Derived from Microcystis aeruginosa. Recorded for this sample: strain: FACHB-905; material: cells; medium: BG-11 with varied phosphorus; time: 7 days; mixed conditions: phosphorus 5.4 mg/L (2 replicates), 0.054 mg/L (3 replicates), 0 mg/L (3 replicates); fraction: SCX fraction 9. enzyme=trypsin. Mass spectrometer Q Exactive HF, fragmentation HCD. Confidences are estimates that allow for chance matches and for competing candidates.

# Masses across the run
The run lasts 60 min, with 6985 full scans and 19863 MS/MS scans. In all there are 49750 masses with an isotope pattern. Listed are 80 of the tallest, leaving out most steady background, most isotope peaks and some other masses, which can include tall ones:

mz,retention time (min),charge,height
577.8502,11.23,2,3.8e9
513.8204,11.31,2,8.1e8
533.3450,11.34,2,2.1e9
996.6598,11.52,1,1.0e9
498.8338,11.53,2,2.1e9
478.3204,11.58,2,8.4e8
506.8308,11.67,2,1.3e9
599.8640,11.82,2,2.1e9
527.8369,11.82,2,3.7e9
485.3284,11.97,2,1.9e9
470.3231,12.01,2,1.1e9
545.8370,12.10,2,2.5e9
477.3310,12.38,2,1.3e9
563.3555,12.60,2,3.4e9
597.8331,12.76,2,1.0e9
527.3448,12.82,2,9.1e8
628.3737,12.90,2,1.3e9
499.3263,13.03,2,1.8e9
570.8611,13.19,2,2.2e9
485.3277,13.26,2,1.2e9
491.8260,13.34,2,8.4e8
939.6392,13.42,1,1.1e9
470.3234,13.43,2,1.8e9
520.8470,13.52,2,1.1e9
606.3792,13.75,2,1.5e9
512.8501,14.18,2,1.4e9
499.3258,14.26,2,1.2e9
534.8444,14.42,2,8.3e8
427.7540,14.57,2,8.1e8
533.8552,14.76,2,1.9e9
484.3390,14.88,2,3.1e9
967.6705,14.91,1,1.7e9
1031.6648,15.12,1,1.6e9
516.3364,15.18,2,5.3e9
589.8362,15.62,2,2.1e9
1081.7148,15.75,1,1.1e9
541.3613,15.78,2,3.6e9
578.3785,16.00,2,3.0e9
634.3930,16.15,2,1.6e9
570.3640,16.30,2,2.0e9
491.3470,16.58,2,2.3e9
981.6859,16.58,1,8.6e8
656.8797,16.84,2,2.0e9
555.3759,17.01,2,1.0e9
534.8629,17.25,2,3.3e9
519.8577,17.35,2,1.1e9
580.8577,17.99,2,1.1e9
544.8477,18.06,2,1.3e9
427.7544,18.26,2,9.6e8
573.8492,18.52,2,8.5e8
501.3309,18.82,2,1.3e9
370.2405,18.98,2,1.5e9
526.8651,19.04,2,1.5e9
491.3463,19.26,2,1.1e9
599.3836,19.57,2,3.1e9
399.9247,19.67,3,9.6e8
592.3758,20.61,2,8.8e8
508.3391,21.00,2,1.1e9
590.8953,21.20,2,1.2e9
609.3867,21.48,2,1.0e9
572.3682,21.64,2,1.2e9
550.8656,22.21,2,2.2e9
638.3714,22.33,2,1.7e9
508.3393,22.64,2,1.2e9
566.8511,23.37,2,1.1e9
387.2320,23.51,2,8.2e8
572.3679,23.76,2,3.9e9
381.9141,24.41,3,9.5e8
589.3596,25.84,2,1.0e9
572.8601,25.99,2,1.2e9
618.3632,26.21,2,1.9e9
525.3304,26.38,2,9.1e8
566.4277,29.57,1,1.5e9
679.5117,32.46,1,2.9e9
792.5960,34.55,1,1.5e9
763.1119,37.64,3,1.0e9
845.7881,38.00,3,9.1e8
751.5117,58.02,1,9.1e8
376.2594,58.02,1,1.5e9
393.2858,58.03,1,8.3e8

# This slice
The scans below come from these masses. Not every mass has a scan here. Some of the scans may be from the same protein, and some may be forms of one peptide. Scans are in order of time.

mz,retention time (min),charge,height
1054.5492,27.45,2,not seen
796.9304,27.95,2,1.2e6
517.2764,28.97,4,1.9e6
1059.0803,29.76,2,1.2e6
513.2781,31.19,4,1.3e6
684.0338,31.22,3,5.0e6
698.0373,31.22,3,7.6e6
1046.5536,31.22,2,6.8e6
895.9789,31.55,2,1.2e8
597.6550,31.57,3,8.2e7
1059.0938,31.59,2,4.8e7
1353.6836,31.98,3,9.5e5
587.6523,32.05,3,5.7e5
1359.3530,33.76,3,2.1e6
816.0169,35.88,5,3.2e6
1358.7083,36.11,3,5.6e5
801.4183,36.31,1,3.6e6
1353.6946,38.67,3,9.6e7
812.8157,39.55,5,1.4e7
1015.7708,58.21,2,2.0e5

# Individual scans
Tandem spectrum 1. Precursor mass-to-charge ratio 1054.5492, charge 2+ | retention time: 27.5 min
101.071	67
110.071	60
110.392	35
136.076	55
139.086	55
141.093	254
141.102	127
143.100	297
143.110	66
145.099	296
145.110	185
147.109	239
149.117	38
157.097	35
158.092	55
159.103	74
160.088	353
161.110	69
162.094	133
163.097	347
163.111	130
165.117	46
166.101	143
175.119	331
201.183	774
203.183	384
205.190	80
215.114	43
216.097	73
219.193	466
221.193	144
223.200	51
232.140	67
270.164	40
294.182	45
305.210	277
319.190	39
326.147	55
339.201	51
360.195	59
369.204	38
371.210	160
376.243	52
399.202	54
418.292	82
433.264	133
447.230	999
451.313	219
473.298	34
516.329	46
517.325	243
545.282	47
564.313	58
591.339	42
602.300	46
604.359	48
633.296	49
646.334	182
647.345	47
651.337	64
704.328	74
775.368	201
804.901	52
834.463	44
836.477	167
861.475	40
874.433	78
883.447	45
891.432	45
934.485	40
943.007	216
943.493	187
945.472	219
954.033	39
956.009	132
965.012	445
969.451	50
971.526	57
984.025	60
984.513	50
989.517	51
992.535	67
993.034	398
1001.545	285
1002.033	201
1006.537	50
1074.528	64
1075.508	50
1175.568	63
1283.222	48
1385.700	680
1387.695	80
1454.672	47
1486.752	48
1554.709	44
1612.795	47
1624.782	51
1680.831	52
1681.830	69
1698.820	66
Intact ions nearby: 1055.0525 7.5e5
Assigned peaks: 175.12: y1 +R, 232.14: y2 +G, 360.20: y3 +Q, 447.23: y4 +S, 633.30: y6 +AD, 704.33: y7 +A, 775.37: y8 +A, 874.43: y9 +V, 945.47: y10 +A, 1074.53: y11 +E, 1175.57: y12 +T, 1385.70: y14 +PL, 1486.75: y15 +T, 158.09: y1-NH3, 215.11: y2-NH3, 101.07: imm. Q, 305.21: tag ion
Possible identities:
1. (+42.01)-M(+15.99)K(+304.21)TPLTEAVAAADSQGR 99%
Source protein: Phycocyanin alpha subunit (cpcA1, B0JHB6)

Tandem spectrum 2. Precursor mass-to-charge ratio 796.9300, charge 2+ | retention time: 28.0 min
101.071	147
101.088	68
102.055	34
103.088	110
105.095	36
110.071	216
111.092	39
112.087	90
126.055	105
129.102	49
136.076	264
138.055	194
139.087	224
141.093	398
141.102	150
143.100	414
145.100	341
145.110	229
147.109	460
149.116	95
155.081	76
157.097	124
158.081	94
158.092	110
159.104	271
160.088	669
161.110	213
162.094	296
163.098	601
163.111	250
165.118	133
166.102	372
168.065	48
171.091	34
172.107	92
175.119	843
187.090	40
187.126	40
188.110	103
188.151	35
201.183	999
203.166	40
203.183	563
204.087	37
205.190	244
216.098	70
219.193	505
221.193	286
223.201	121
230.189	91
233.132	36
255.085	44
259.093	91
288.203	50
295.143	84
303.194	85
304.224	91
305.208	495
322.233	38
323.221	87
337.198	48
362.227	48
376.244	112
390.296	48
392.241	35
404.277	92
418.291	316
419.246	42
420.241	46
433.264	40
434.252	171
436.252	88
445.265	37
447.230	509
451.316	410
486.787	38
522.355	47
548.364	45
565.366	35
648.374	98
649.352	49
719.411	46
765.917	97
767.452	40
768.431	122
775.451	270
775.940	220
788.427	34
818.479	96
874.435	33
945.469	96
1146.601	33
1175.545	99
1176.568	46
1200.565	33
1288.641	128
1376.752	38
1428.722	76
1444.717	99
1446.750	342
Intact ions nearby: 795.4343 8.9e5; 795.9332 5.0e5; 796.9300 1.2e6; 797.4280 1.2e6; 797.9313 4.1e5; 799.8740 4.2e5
Assigned peaks: 175.12: y1 +R, 447.23: y4 +SQG, 874.44: y9, 945.47: y10 +A, 1175.55: y12 +TE, 418.29: b1 +(+304.21)-L, 648.37: b3 +TE, 719.41: b4 +A, 818.48: b5 +V, 1146.60: b9, 158.09: y1-NH3, 390.30: a1, 788.43: p-NH3^2+, 101.07: imm. Q, 305.21: tag ion
Possible identities:
1. (+304.21)-LTEAVAAADSQGR 40%
Source protein: Phycocyanin alpha subunit (cpcA1, B0JHB6), if the peptide is right

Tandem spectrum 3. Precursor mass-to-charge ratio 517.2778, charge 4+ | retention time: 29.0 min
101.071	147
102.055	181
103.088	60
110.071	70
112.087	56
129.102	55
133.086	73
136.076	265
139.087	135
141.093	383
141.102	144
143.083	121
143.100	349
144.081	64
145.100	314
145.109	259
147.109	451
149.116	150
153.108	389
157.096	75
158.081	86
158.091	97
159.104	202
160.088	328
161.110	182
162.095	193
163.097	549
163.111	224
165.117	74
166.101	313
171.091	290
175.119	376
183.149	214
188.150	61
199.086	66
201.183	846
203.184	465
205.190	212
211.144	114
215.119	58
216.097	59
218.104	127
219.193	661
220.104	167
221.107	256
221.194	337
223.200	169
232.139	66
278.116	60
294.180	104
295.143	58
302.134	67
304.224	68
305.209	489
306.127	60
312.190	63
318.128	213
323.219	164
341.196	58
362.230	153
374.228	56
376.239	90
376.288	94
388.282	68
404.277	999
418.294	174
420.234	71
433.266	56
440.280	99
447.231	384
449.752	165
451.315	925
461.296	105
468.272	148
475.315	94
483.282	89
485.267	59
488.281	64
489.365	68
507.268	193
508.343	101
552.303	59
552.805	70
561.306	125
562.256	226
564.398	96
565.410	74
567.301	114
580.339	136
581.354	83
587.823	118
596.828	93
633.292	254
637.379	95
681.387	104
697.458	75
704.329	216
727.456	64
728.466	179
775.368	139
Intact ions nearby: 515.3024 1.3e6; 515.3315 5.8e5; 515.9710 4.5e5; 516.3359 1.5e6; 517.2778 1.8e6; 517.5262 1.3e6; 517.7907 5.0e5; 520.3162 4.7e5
Against scan 1, this peptide measures about 42.00 Da lighter. The peaks in common include that scan's y1, y2, y4, y6, y7 and y8.
Assigned peaks: 175.12: y1 +R, 232.14: y2 +G, 447.23: y4 +SQ, 562.26: y5 +D, 633.29: y6 +A, 704.33: y7 +A, 775.37: y8 +A, 580.34: b2 +M(+15.99)K(+304.21), 681.39: b3 +T, 341.20: b3^2+, 561.31: b7^2+, 596.83: b8^2+ +A, 158.09: y1-NH3, 488.28: b6-NH3^2+, 552.30: b7-H2O^2+, 587.82: b8-H2O^2+, 101.07: imm. Q, 102.06: imm. E, 112.09: imm. R-NH3, 305.21: tag ion, 552.81: b7-H2O^2+ isotope
Possible identities:
1. M(+15.99)K(+304.21)TPLTEAVAAADSQGR 90%
Source protein: Phycocyanin alpha subunit (cpcA1, B0JHB6)

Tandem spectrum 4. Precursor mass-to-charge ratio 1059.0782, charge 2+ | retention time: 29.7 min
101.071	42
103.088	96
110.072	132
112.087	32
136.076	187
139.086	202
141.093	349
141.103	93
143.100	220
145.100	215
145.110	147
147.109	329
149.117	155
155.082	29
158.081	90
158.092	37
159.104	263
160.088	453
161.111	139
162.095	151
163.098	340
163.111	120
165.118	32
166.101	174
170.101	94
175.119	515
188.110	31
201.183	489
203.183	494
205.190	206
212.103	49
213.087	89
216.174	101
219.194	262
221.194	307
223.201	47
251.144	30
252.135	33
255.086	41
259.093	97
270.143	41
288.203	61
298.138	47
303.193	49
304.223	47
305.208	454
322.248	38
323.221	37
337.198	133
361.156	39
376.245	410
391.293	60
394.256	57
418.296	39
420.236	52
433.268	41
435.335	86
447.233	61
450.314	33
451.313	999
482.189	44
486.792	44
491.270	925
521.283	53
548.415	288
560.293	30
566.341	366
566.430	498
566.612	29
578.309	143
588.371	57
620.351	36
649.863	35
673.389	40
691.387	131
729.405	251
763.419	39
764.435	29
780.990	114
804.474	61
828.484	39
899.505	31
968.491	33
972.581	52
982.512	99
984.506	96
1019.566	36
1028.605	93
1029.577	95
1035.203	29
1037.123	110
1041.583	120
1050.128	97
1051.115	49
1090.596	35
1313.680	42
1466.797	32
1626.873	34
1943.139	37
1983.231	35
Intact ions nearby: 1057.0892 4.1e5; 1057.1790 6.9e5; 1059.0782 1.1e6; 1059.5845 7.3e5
Assigned peaks: 451.31: y1 +K(+304.21), 566.34: y2 +N(+0.98), 729.41: y3 +Y, 828.48: y4 +V, 899.51: y5 +A, 1313.68: y10, 1626.87: y13 +SLI, 376.25: b1 +(+304.21)-A, 491.27: b2 +N(+0.98), 578.31: b3 +S, 691.39: b4 +L, 804.47: b5 +I, 1019.57: b8 +SGA, 1090.60: b9 +A, 560.29: b3-H2O, 673.39: b4-H2O, 101.07: imm. Q, 136.08: imm. Y, 305.21: tag ion
Possible identities:
1. (+304.21)-AN(+0.98)SLISGAAQAVYN(+0.98)K(+304.21) 99%
Source protein: Phycocyanin alpha subunit (cpcA1, B0JHB6)

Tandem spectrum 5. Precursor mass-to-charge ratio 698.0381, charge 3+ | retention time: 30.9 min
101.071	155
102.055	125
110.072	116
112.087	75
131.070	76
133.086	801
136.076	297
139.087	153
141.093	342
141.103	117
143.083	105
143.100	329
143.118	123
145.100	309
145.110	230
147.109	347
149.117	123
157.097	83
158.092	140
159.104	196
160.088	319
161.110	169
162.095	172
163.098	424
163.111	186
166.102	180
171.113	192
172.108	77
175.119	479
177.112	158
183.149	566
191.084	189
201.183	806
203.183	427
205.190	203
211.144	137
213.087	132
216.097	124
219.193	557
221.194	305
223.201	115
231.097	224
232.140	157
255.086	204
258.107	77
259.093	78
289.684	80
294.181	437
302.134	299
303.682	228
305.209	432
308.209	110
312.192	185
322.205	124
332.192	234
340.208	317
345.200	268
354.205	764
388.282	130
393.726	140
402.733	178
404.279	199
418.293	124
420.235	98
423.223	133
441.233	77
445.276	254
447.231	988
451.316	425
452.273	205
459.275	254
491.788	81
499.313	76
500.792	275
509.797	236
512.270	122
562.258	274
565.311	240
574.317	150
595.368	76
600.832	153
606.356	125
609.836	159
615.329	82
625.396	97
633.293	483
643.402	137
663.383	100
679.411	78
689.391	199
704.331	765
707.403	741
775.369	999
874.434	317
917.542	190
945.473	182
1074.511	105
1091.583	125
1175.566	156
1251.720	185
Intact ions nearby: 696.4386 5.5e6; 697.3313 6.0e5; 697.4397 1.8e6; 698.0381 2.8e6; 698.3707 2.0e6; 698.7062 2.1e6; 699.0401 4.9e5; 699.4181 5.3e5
Against scan 1, the neutral mass is about 15.99 Da lighter. Shared peaks include scan 1's y4, y6, y7, y8, y9, y10, y11 and y12.
Assigned peaks: 175.12: y1 +R, 232.14: y2 +G, 447.23: y4 +SQ, 562.26: y5 +D, 633.29: y6 +A, 704.33: y7 +A, 775.37: y8 +A, 874.43: y9 +V, 945.47: y10 +A, 1074.51: y11 +E, 1175.57: y12 +T, 606.36: b2 +(+42.01)-MK(+304.21), 303.68: b2^2+, 707.40: b3 +T, 354.21: b3^2+, 402.73: b4^2+ +P, 917.54: b5 +L, 459.28: b5^2+, 509.80: b6^2+ +T, 574.32: b7^2+ +E, 609.84: b8^2+ +A, 158.09: y1-NH3, 689.39: b3-H2O, 345.20: b3-H2O^2+, 393.73: b4-H2O^2+, 500.79: b6-H2O^2+, 565.31: b7-H2O^2+, 600.83: b8-H2O^2+, 679.41: a3, 258.11: AAD internal, 294.18: TPL-H2O internal, 302.13: TEA internal, 312.19: TPL internal, 441.23: PLTE internal, 512.27: PLTEA internal, 101.07: imm. Q, 102.06: imm. E, 112.09: imm. R-NH3
Possible identities:
1. (+42.01)-MK(+304.21)TPLTEAVAAADSQGR 99%
Source protein: Phycocyanin alpha subunit (cpcA1, B0JHB6)

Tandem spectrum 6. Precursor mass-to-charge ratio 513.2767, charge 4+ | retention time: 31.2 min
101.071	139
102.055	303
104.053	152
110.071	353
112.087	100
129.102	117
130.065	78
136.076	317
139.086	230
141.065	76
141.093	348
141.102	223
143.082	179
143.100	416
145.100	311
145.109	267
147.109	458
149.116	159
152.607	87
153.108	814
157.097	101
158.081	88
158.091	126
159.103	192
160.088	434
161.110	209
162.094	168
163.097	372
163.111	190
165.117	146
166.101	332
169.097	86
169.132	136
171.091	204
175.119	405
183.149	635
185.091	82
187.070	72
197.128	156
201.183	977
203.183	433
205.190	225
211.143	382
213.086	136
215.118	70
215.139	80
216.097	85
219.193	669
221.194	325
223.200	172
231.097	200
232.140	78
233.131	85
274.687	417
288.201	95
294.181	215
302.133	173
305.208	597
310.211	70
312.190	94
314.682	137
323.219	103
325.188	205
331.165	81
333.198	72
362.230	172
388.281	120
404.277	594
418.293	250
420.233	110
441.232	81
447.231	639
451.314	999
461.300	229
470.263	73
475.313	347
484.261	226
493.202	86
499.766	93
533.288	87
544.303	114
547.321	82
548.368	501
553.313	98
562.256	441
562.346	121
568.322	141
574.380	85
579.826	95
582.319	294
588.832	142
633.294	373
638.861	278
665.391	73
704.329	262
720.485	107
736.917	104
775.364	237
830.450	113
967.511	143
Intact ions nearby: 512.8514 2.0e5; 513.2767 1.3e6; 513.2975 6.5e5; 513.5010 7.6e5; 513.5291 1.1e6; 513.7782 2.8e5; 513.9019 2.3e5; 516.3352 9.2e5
Relative to scan 3, this peptide measures about 16.00 Da lighter. Recurring here: that scan's y1, y2, y4, y5, y6, y7 and y8. Shifted by that mass, divided by the ion's charge: that scan's b3 to 665.39, b3^2+ to 333.20, b7^2+ to 553.31, b8^2+ to 588.83.
Assigned peaks: 175.12: y1 +R, 232.14: y2 +G, 447.23: y4 +SQ, 562.26: y5 +D, 633.29: y6 +A, 704.33: y7 +A, 775.36: y8 +A, 665.39: b3 +MK(+304.21)T, 333.20: b3^2+, 553.31: b7^2+, 588.83: b8^2+ +A, 158.09: y1-NH3, 547.32: b2-NH3, 544.30: b7-H2O^2+, 579.83: b8-H2O^2+, 101.07: imm. Q, 102.06: imm. E, 104.05: imm. M, 112.09: imm. R-NH3
Possible identities:
1. MK(+304.21)TPLTEAVAAADSQGR 90%
Source protein: Phycocyanin alpha subunit (cpcA1, B0JHB6)

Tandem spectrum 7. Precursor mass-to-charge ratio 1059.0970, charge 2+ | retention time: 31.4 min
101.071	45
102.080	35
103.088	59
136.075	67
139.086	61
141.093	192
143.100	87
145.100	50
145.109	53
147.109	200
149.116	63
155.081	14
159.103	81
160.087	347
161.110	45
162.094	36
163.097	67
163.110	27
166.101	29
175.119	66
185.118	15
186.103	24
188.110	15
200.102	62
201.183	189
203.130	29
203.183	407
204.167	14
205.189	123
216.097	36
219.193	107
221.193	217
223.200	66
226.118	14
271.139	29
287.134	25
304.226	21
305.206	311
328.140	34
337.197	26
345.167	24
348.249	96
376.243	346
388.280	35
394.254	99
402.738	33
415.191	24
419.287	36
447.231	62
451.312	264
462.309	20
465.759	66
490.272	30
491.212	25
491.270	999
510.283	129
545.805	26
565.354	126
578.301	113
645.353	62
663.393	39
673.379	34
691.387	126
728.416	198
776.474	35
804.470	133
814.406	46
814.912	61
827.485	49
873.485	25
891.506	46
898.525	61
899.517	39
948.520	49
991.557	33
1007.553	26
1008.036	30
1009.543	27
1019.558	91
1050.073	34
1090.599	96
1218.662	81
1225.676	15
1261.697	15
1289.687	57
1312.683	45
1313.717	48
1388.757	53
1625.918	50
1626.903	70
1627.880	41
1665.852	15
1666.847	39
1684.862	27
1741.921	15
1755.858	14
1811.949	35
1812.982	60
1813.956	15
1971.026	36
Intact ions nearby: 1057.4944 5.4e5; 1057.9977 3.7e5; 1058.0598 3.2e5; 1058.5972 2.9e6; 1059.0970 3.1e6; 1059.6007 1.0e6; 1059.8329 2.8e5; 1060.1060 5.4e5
Assigned peaks: 451.31: y1 +K(+304.21), 565.35: y2 +N, 728.42: y3 +Y, 827.49: y4 +V, 898.53: y5 +A, 1225.68: y9, 1312.68: y10 +S, 1625.92: y13 +SLI, 376.24: b1 +(+304.21)-A, 491.27: b2 +N(+0.98), 578.30: b3 +S, 691.39: b4 +L, 804.47: b5 +I, 891.51: b6 +S, 948.52: b7 +G, 1019.56: b8 +A, 1090.60: b9 +A, 1218.66: b10 +Q, 1289.69: b11 +A, 1388.76: b12 +V, 1665.85: b14 +YN, 1009.54: y6-NH3, 673.38: b4-H2O, 873.49: b6-H2O, 348.25: a1, 663.39: a4, 776.47: a5, 991.56: a8, 1261.70: a11, 1050.07: p-NH3^2+, 200.10: AQ internal, 216.10: SGA internal, 271.14: AAQ internal, 287.13: SGAA internal, 101.07: imm. Q, 136.08: imm. Y, 1666.85: b14 isotope
Possible identities:
1. (+304.21)-AN(+0.98)SLISGAAQAVYNK(+304.21) at M+1 90%
Source protein: Phycocyanin alpha subunit (cpcA1, B0JHB6)

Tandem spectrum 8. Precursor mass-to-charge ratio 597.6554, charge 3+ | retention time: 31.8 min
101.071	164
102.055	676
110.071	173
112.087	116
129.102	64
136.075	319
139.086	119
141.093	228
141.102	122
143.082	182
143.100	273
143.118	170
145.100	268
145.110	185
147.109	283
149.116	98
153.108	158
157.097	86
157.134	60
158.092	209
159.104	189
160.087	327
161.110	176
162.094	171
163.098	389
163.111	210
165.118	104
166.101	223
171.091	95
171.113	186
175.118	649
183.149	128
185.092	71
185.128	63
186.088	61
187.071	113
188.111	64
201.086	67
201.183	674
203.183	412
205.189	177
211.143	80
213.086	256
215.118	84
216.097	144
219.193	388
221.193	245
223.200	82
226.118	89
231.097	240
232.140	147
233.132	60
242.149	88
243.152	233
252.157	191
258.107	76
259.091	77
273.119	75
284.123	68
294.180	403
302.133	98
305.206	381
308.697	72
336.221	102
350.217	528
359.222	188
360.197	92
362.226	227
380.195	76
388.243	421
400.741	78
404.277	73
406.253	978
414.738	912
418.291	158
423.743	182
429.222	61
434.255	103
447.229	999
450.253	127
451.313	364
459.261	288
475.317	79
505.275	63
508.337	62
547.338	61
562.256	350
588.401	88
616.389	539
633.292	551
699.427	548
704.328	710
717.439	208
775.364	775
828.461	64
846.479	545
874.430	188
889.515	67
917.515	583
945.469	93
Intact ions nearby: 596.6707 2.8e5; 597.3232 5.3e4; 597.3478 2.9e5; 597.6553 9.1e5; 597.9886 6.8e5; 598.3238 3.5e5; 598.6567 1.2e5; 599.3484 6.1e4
Compared with scan 6, this peptide measures about 259.13 Da lighter. Shared peaks include that scan's y1, y2, y4, y5, y6, y7 and y8. Moved by the same mass: scan 6's b3 to 406.25 (b1 here).
Assigned peaks: 175.12: y1 +R, 232.14: y2 +G, 360.20: y3 +Q, 447.23: y4 +S, 562.26: y5 +D, 633.29: y6 +A, 704.33: y7 +A, 775.36: y8 +A, 874.43: y9 +V, 945.47: y10 +A, 406.25: b1 +(+304.21)-T, 616.39: b3 +PL, 717.44: b4 +T, 846.48: b5 +E, 917.52: b6 +A, 158.09: y1-NH3, 429.22: y4-H2O, 273.12: y5-NH3^2+, 699.43: b4-H2O, 828.46: b5-H2O, 475.32: a2, 588.40: a3, 242.15: AVA internal, 258.11: AAD internal, 284.12: TEA-H2O internal, 302.13: TEA internal, 101.07: imm. Q, 102.06: imm. E, 112.09: imm. R-NH3
Possible identities:
1. (+304.21)-TPLTEAVAAADSQGR 99%
Source protein: Phycocyanin alpha subunit (cpcA1, B0JHB6)

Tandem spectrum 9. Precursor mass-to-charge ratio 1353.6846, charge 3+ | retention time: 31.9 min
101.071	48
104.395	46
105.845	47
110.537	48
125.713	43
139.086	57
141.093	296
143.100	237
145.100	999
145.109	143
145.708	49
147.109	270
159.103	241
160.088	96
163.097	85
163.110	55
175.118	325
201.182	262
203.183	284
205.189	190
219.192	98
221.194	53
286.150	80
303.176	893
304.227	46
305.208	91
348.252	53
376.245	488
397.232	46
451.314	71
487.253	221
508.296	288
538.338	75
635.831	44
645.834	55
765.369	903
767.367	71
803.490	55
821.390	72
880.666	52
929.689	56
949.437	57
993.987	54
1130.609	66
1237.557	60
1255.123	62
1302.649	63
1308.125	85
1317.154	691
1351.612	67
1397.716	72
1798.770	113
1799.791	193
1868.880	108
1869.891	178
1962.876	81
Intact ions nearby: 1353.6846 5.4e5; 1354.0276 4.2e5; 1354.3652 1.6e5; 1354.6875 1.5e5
Assigned peaks: 175.12: y1 +R, 303.18: y2 +Q, 821.39: y7, 949.44: y9 +GA, 1799.79: y16, 1962.88: y17 +Y, 1255.12: y19^2+ +NK(+304.21), 376.25: b1 +(+304.21)-A, 803.49: b5, 1130.61: b16^2+, 286.15: y2-NH3, 348.25: a1, 101.07: imm. Q
Possible identities:
1. (+304.21)-ANSLISGAAQAVYNK(+304.21)YPYTTQMQ(+0.98)GANFAADQR 45%
2. (+304.21)-ANSLISGAAQAVYNK(+304.21)YPYTTQ(+0.98)MQGANFAADQR 35%
Too few site-determining ions to place the modification firmly.
Source protein: Phycocyanin alpha subunit (cpcA1, B0JHB6), if the peptide is right

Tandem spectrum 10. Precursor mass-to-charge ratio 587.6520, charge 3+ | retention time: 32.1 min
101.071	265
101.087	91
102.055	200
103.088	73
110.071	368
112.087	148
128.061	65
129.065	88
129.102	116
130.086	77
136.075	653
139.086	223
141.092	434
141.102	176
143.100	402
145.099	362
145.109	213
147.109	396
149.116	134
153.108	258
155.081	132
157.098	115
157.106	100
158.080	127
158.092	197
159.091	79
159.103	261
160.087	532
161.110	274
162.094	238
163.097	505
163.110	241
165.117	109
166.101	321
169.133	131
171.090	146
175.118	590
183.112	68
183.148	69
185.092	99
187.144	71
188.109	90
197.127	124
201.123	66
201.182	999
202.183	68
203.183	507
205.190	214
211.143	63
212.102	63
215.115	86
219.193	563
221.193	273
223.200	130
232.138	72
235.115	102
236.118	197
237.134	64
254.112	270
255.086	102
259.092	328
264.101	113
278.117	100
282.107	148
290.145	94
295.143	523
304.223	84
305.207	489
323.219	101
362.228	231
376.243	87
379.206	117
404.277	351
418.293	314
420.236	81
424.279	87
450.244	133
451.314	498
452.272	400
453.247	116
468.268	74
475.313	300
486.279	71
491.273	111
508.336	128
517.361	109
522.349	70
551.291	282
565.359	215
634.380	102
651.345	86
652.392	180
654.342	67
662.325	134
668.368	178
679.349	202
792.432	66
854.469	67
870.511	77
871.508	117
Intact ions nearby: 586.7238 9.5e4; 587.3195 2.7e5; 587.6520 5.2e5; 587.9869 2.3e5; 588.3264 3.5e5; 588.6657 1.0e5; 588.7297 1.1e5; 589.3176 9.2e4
Assigned peaks: 175.12: y1 +R, 232.14: y2 +G, 379.21: y3 +F, 450.24: y4 +A, 551.29: y5 +T, 679.35: y6 +Q, 792.43: y7 +I, 452.27: b1 +(+304.21)-F, 565.36: b2 +L, 652.39: b3 +S, 157.11: y1-H2O, 158.09: y1-NH3, 215.12: y2-NH3, 662.33: y6-NH3, 634.38: b3-H2O, 424.28: a1, 101.07: imm. Q, 102.06: imm. E, 112.09: imm. R-NH3
Possible identities:
1. (+304.21)-FLSSTEIQTAFGR 90%
Source protein: Phycocyanin alpha subunit (cpcA1, B0JHB6)

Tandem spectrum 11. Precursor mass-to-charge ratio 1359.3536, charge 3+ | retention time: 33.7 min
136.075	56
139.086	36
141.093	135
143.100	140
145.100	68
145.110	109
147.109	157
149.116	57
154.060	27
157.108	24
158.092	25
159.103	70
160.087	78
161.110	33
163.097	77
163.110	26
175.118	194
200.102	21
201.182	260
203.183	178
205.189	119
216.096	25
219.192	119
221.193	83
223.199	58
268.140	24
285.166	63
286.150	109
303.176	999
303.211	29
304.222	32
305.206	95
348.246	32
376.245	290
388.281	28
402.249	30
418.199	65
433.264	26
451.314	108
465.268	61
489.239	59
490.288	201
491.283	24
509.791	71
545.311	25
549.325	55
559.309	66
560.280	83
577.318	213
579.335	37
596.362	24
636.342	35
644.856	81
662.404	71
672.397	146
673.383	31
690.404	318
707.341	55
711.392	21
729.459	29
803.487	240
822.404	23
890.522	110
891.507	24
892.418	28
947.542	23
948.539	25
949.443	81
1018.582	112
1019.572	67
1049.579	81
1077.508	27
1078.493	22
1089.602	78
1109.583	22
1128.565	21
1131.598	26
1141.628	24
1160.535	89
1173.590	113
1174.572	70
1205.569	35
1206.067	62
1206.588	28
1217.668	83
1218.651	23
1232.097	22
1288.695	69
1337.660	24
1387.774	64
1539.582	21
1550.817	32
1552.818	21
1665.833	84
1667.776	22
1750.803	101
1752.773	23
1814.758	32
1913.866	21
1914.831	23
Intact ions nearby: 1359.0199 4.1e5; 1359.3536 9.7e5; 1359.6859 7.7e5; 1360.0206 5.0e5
Assigned peaks: 175.12: y1 +R, 303.18: y2 +Q, 418.20: y3 +D, 489.24: y4 +A, 560.28: y5 +A, 707.34: y6 +F, 892.42: y8 +AN, 949.44: y9 +G, 1077.51: y10 +Q, 1205.57: y18^2+, 376.25: b1 +(+304.21)-A, 490.29: b2 +N, 577.32: b3 +S, 690.40: b4 +L, 803.49: b5 +I, 890.52: b6 +S, 947.54: b7 +G, 1018.58: b8 +A, 1089.60: b9 +A, 1217.67: b10 +Q, 1288.70: b11 +A, 1387.77: b12 +V, 1550.82: b13 +Y, 1665.83: b14 +N(+0.98), 1049.58: b15^2+ +K(+304.21), 157.11: y1-H2O, 158.09: y1-NH3, 285.17: y2-H2O, 286.15: y2-NH3, 1160.54: y11-CH4SO, 1750.80: y16-CH4SO, 1913.87: y17-CH4SO, 1173.59: y18-CH4SO^2+, 559.31: b3-H2O, 672.40: b4-H2O, 673.38: b4-NH3, 348.25: a1, 549.33: a3, 662.40: a4, 200.10: AQ internal, 216.10: SGA internal, 596.36: K(+304.21)Y internal, 711.39: YN(+0.98)K(+304.21) internal, 136.08: imm. Y, 948.54: b7 isotope, 1206.07: y18^2+ isotope
Possible identities:
1. (+304.21)-ANSLISGAAQAVYN(+0.98)K(+304.21)YPYTTQM(+15.99)QGANFAADQR at M+1 80%
Source protein: Phycocyanin alpha subunit (cpcA1, B0JHB6), if the peptide is right

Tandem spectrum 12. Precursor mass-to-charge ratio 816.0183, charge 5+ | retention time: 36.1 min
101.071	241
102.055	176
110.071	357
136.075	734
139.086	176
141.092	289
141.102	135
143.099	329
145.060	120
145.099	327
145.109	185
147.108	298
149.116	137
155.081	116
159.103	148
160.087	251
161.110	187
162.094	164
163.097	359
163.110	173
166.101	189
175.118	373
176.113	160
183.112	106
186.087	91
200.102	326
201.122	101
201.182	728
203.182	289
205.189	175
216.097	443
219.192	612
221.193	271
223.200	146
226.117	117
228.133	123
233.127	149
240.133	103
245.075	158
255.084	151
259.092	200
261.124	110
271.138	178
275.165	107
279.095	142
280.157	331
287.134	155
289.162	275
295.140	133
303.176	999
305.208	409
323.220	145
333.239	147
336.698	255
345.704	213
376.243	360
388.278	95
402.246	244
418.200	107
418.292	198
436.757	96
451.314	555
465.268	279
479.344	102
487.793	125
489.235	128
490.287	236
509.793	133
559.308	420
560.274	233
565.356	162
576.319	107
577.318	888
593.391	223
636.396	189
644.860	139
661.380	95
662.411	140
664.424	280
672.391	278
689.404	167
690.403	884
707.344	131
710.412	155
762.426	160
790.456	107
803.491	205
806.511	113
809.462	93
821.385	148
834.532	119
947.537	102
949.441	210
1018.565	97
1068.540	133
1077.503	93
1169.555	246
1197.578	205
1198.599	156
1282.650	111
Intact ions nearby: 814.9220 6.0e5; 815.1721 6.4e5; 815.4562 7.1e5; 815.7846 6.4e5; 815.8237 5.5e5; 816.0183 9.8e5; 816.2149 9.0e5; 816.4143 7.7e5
Assigned peaks: 175.12: y1 +R, 303.18: y2 +Q, 418.20: y3 +D, 489.24: y4 +A, 560.27: y5 +A, 707.34: y6 +F, 821.39: y7 +N, 949.44: y9 +GA, 1077.50: y10 +Q, 376.24: b1 +(+304.21)-A, 490.29: b2 +N, 577.32: b3 +S, 690.40: b4 +L, 803.49: b5 +I, 947.54: b7 +SG, 1018.57: b8 +A, 559.31: b3-H2O, 672.39: b4-H2O, 662.41: a4, 200.10: GAA internal, 216.10: SGA internal, 271.14: AAQ internal, 287.13: SGAA internal, 710.41: YNK(+304.21) internal, 101.07: imm. Q, 136.08: imm. Y, 305.21: tag ion
Possible identities:
1. (+304.21)-ANSLISGAAQAVYNK(+304.21)YPYTTQM(+15.99)QGANFAADQR at M+2 85%
2. (+304.21)-ANSLISGAAQAVYN(+0.98)K(+304.21)YPYTTQM(+15.99)QGANFAADQR at M+1 10%
Deamidation and a 13C precursor both add about 1 Da.
Source protein: Phycocyanin alpha subunit (cpcA1, B0JHB6)

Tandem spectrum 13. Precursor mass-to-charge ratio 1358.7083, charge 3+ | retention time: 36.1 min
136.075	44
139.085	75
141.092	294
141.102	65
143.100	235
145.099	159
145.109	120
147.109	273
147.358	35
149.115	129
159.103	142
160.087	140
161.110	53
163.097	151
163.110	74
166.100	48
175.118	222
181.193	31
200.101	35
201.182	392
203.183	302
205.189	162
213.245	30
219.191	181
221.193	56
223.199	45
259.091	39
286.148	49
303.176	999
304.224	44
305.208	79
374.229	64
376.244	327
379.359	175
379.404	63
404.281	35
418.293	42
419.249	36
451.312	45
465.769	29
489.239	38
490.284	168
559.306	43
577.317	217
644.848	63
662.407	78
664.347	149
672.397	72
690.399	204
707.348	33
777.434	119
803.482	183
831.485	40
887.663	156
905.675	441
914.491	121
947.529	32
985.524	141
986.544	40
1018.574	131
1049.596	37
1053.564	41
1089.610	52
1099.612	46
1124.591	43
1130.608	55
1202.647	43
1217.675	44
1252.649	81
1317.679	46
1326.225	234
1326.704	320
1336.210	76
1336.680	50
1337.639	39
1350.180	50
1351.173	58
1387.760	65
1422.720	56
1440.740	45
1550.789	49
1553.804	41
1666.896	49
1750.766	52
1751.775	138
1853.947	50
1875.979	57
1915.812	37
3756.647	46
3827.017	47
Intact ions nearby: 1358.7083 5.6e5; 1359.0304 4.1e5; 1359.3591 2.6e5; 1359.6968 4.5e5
Assigned peaks: 175.12: y1 +R, 303.18: y2 +Q, 489.24: y4 +AD, 707.35: y6 +FA, 376.24: b1 +(+304.21)-A, 490.28: b2 +N, 577.32: b3 +S, 690.40: b4 +L, 803.48: b5 +I, 947.53: b7 +SG, 1018.57: b8 +A, 1089.61: b9 +A, 1217.68: b10 +Q, 1387.76: b12 +AV, 1130.61: b16^2+, 286.15: y2-NH3, 559.31: b3-H2O, 672.40: b4-H2O, 662.41: a4, 200.10: GAA internal, 136.08: imm. Y, 305.21: tag ion
Possible identities:
1. (+304.21)-ANSLISGAAQAVYNK(+304.21)YPYTTQM(+15.99)QGANFAADQR 90%
Source protein: Phycocyanin alpha subunit (cpcA1, B0JHB6)

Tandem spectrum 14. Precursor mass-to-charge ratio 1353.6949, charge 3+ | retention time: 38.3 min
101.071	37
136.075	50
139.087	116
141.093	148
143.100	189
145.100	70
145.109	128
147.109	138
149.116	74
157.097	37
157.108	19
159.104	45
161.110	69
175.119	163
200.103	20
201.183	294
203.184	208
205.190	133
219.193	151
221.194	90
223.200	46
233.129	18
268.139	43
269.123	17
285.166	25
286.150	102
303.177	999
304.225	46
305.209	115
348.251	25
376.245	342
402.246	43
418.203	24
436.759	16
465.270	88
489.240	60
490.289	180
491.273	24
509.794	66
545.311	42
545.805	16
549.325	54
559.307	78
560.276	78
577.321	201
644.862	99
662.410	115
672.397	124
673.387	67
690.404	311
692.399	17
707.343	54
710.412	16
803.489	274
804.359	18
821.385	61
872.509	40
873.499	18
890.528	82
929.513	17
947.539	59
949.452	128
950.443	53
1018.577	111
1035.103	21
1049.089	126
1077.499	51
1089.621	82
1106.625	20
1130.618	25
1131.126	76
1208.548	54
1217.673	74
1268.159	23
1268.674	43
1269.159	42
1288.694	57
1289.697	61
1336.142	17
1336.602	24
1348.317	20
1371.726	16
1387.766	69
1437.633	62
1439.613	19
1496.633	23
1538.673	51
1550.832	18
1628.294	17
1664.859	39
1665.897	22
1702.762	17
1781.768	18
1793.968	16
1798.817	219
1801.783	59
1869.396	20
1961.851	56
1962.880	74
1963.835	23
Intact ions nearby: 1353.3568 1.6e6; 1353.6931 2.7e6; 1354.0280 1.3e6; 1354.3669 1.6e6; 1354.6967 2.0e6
Assigned peaks: 175.12: y1 +R, 303.18: y2 +Q, 418.20: y3 +D, 489.24: y4 +A, 560.28: y5 +A, 707.34: y6 +F, 821.39: y7 +N, 949.45: y9 +GA, 1077.50: y10 +Q, 1208.55: y11 +M, 1336.60: y12 +Q, 1437.63: y13 +T, 1538.67: y14 +T, 1798.82: y16 +PY, 1961.85: y17 +Y, 1336.14: y20^2+ +YNK(+304.21), 1628.29: y27^2+, 376.25: b1 +(+304.21)-A, 490.29: b2 +N, 577.32: b3 +S, 690.40: b4 +L, 803.49: b5 +I, 890.53: b6 +S, 947.54: b7 +G, 1018.58: b8 +A, 1089.62: b9 +A, 1217.67: b10 +Q, 1288.69: b11 +A, 1387.77: b12 +V, 1550.83: b13 +Y, 1664.86: b14 +N, 1049.09: b15^2+ +K(+304.21), 1130.62: b16^2+ +Y, 157.11: y1-H2O, 285.17: y2-H2O, 286.15: y2-NH3, 804.36: y7-NH3, 1781.77: y16-NH3, 559.31: b3-H2O, 672.40: b4-H2O, 673.39: b4-NH3, 872.51: b6-H2O, 873.50: b6-NH3, 929.51: b7-H2O, 348.25: a1, 549.33: a3, 662.41: a4, 200.10: AQ internal, 710.41: YNK(+304.21) internal, 101.07: imm. Q, 136.08: imm. Y, 305.21: tag ion, 1131.13: b16^2+ isotope, 1289.70: b11 isotope
Possible identities:
1. (+304.21)-ANSLISGAAQAVYNK(+304.21)YPYTTQMQGANFAADQR at M+1 99%
Source protein: Phycocyanin alpha subunit (cpcA1, B0JHB6)

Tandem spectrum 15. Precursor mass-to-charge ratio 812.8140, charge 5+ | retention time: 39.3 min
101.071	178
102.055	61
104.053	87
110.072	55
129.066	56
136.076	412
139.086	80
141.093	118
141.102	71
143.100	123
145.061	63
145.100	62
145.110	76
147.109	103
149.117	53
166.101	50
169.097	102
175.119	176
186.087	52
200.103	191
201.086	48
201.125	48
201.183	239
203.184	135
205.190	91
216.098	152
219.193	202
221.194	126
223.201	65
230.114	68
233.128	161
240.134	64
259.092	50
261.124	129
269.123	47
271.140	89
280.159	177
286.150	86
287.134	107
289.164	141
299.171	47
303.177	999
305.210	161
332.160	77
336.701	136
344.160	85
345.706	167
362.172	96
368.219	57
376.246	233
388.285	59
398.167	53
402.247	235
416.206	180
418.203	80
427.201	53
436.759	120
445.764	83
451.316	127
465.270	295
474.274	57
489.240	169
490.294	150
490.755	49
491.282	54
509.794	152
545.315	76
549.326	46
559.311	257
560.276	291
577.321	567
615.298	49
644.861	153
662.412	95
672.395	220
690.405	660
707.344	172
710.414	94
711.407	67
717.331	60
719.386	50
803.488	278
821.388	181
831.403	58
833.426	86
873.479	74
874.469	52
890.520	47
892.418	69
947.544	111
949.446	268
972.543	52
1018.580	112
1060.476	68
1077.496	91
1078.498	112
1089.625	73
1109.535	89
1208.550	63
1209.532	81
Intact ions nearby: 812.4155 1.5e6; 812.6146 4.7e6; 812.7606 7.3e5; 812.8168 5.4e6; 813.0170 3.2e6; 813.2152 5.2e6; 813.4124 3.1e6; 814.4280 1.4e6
Assigned peaks: 175.12: y1 +R, 303.18: y2 +Q, 418.20: y3 +D, 489.24: y4 +A, 560.28: y5 +A, 707.34: y6 +F, 821.39: y7 +N, 892.42: y8 +A, 949.45: y9 +G, 1077.50: y10 +Q, 1208.55: y11 +M, 376.25: b1 +(+304.21)-A, 490.29: b2 +N, 577.32: b3 +S, 690.41: b4 +L, 803.49: b5 +I, 890.52: b6 +S, 947.54: b7 +G, 1018.58: b8 +A, 1089.63: b9 +A, 286.15: y2-NH3, 1060.48: y10-NH3, 559.31: b3-H2O, 672.40: b4-H2O, 549.33: a3, 662.41: a4, 129.07: GA internal, 145.06: SG internal, 186.09: QG internal, 200.10: AQ internal, 201.13: SL internal, 216.10: SGA internal, 230.11: TQ internal, 233.13: YP-CO internal, 261.12: YP internal, 271.14: AAQ internal, 287.13: SGAA internal, 299.17: QAV internal, 344.16: PYT-H2O internal, 362.17: PYT internal, 101.07: imm. Q, 104.05: imm. M, 136.08: imm. Y, 305.21: tag ion, 1078.50: y10 isotope
Possible identities:
1. (+304.21)-ANSLISGAAQAVYN(+0.98)K(+304.21)YPYTTQMQGANFAADQR at M+1 70%
2. (+304.21)-ANSLISGAAQAVYNK(+304.21)YPYTTQMQ(+0.98)GANFAADQR at M+1 10%
Source protein: Phycocyanin alpha subunit (cpcA1, B0JHB6), if the peptide is right

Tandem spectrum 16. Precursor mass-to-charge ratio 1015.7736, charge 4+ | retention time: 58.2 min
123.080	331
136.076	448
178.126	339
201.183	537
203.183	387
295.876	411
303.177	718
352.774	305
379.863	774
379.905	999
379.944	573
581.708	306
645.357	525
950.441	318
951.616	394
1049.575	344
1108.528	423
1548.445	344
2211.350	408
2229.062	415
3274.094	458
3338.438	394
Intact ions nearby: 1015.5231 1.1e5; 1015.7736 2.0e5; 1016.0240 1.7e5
Assigned peaks: 303.18: y2 +QR, 1049.58: b15^2+, 136.08: imm. Y
Possible identities:
1. (+304.21)-AN(+0.98)SLISGAAQAVYNK(+304.21)YPYTTQMQGANFAADQR at M+1 20%
2. (+304.21)-AN(+0.98)SLISGAAQAVYNK(+304.21)YPYTTQMQGAN(+0.98)FAADQR 15%
3. (+304.21)-ANSLISGAAQ(+0.98)AVYNK(+304.21)YPYTTQMQGAN(+0.98)FAADQR 5%
Source protein: Phycocyanin alpha subunit (cpcA1, B0JHB6), if the peptide is right

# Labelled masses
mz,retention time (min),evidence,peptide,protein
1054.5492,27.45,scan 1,(+42.01)-M(+15.99)K(+304.21)TPLTEAVAAADSQGR,cpcA1
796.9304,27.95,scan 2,(+304.21)-LTEAVAAADSQGR (only a guess),"cpcA1, if the peptide is right"
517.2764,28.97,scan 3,M(+15.99)K(+304.21)TPLTEAVAAADSQGR,cpcA1
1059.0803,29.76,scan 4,(+304.21)-AN(+0.98)SLISGAAQAVYN(+0.98)K(+304.21),cpcA1
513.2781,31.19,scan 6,MK(+304.21)TPLTEAVAAADSQGR,cpcA1
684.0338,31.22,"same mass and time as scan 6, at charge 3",MK(+304.21)TPLTEAVAAADSQGR,cpcA1
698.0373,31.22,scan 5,(+42.01)-MK(+304.21)TPLTEAVAAADSQGR,cpcA1
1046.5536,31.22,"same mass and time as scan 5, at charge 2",(+42.01)-MK(+304.21)TPLTEAVAAADSQGR,cpcA1
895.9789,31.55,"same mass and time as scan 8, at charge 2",(+304.21)-TPLTEAVAAADSQGR,cpcA1
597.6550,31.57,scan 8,(+304.21)-TPLTEAVAAADSQGR,cpcA1
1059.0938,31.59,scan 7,(+304.21)-AN(+0.98)SLISGAAQAVYNK(+304.21) at M+1,cpcA1
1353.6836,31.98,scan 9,(+304.21)-ANSLISGAAQAVYNK(+304.21)YPYTTQMQ(+0.98)GANFAADQR (only a guess),"cpcA1, if the peptide is right"
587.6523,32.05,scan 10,(+304.21)-FLSSTEIQTAFGR,cpcA1
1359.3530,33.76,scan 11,(+304.21)-ANSLISGAAQAVYN(+0.98)K(+304.21)YPYTTQM(+15.99)QGANFAADQR at M+1 (uncertain),"cpcA1, if the peptide is right"
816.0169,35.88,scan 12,(+304.21)-ANSLISGAAQAVYNK(+304.21)YPYTTQM(+15.99)QGANFAADQR at M+2,cpcA1
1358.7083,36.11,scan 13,(+304.21)-ANSLISGAAQAVYNK(+304.21)YPYTTQM(+15.99)QGANFAADQR,cpcA1
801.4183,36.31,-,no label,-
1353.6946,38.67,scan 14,(+304.21)-ANSLISGAAQAVYNK(+304.21)YPYTTQMQGANFAADQR at M+1,cpcA1
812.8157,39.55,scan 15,(+304.21)-ANSLISGAAQAVYN(+0.98)K(+304.21)YPYTTQMQGANFAADQR at M+1 (uncertain),"cpcA1, if the peptide is right"
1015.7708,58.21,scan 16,(+304.21)-AN(+0.98)SLISGAAQAVYNK(+304.21)YPYTTQMQGANFAADQR at M+1 (only a guess),"cpcA1, if the peptide is right"

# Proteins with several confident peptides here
- Scans 1, 3, 4, 5, 6, 7, 8, 10, 12, 13 and 14: 5 peptides of Phycocyanin alpha subunit (cpcA1, B0JHB6). These scans cover residues 1-30 and 48-79 of its 162 residues. Scans 2, 9, 11, 15 and 16 may belong here too.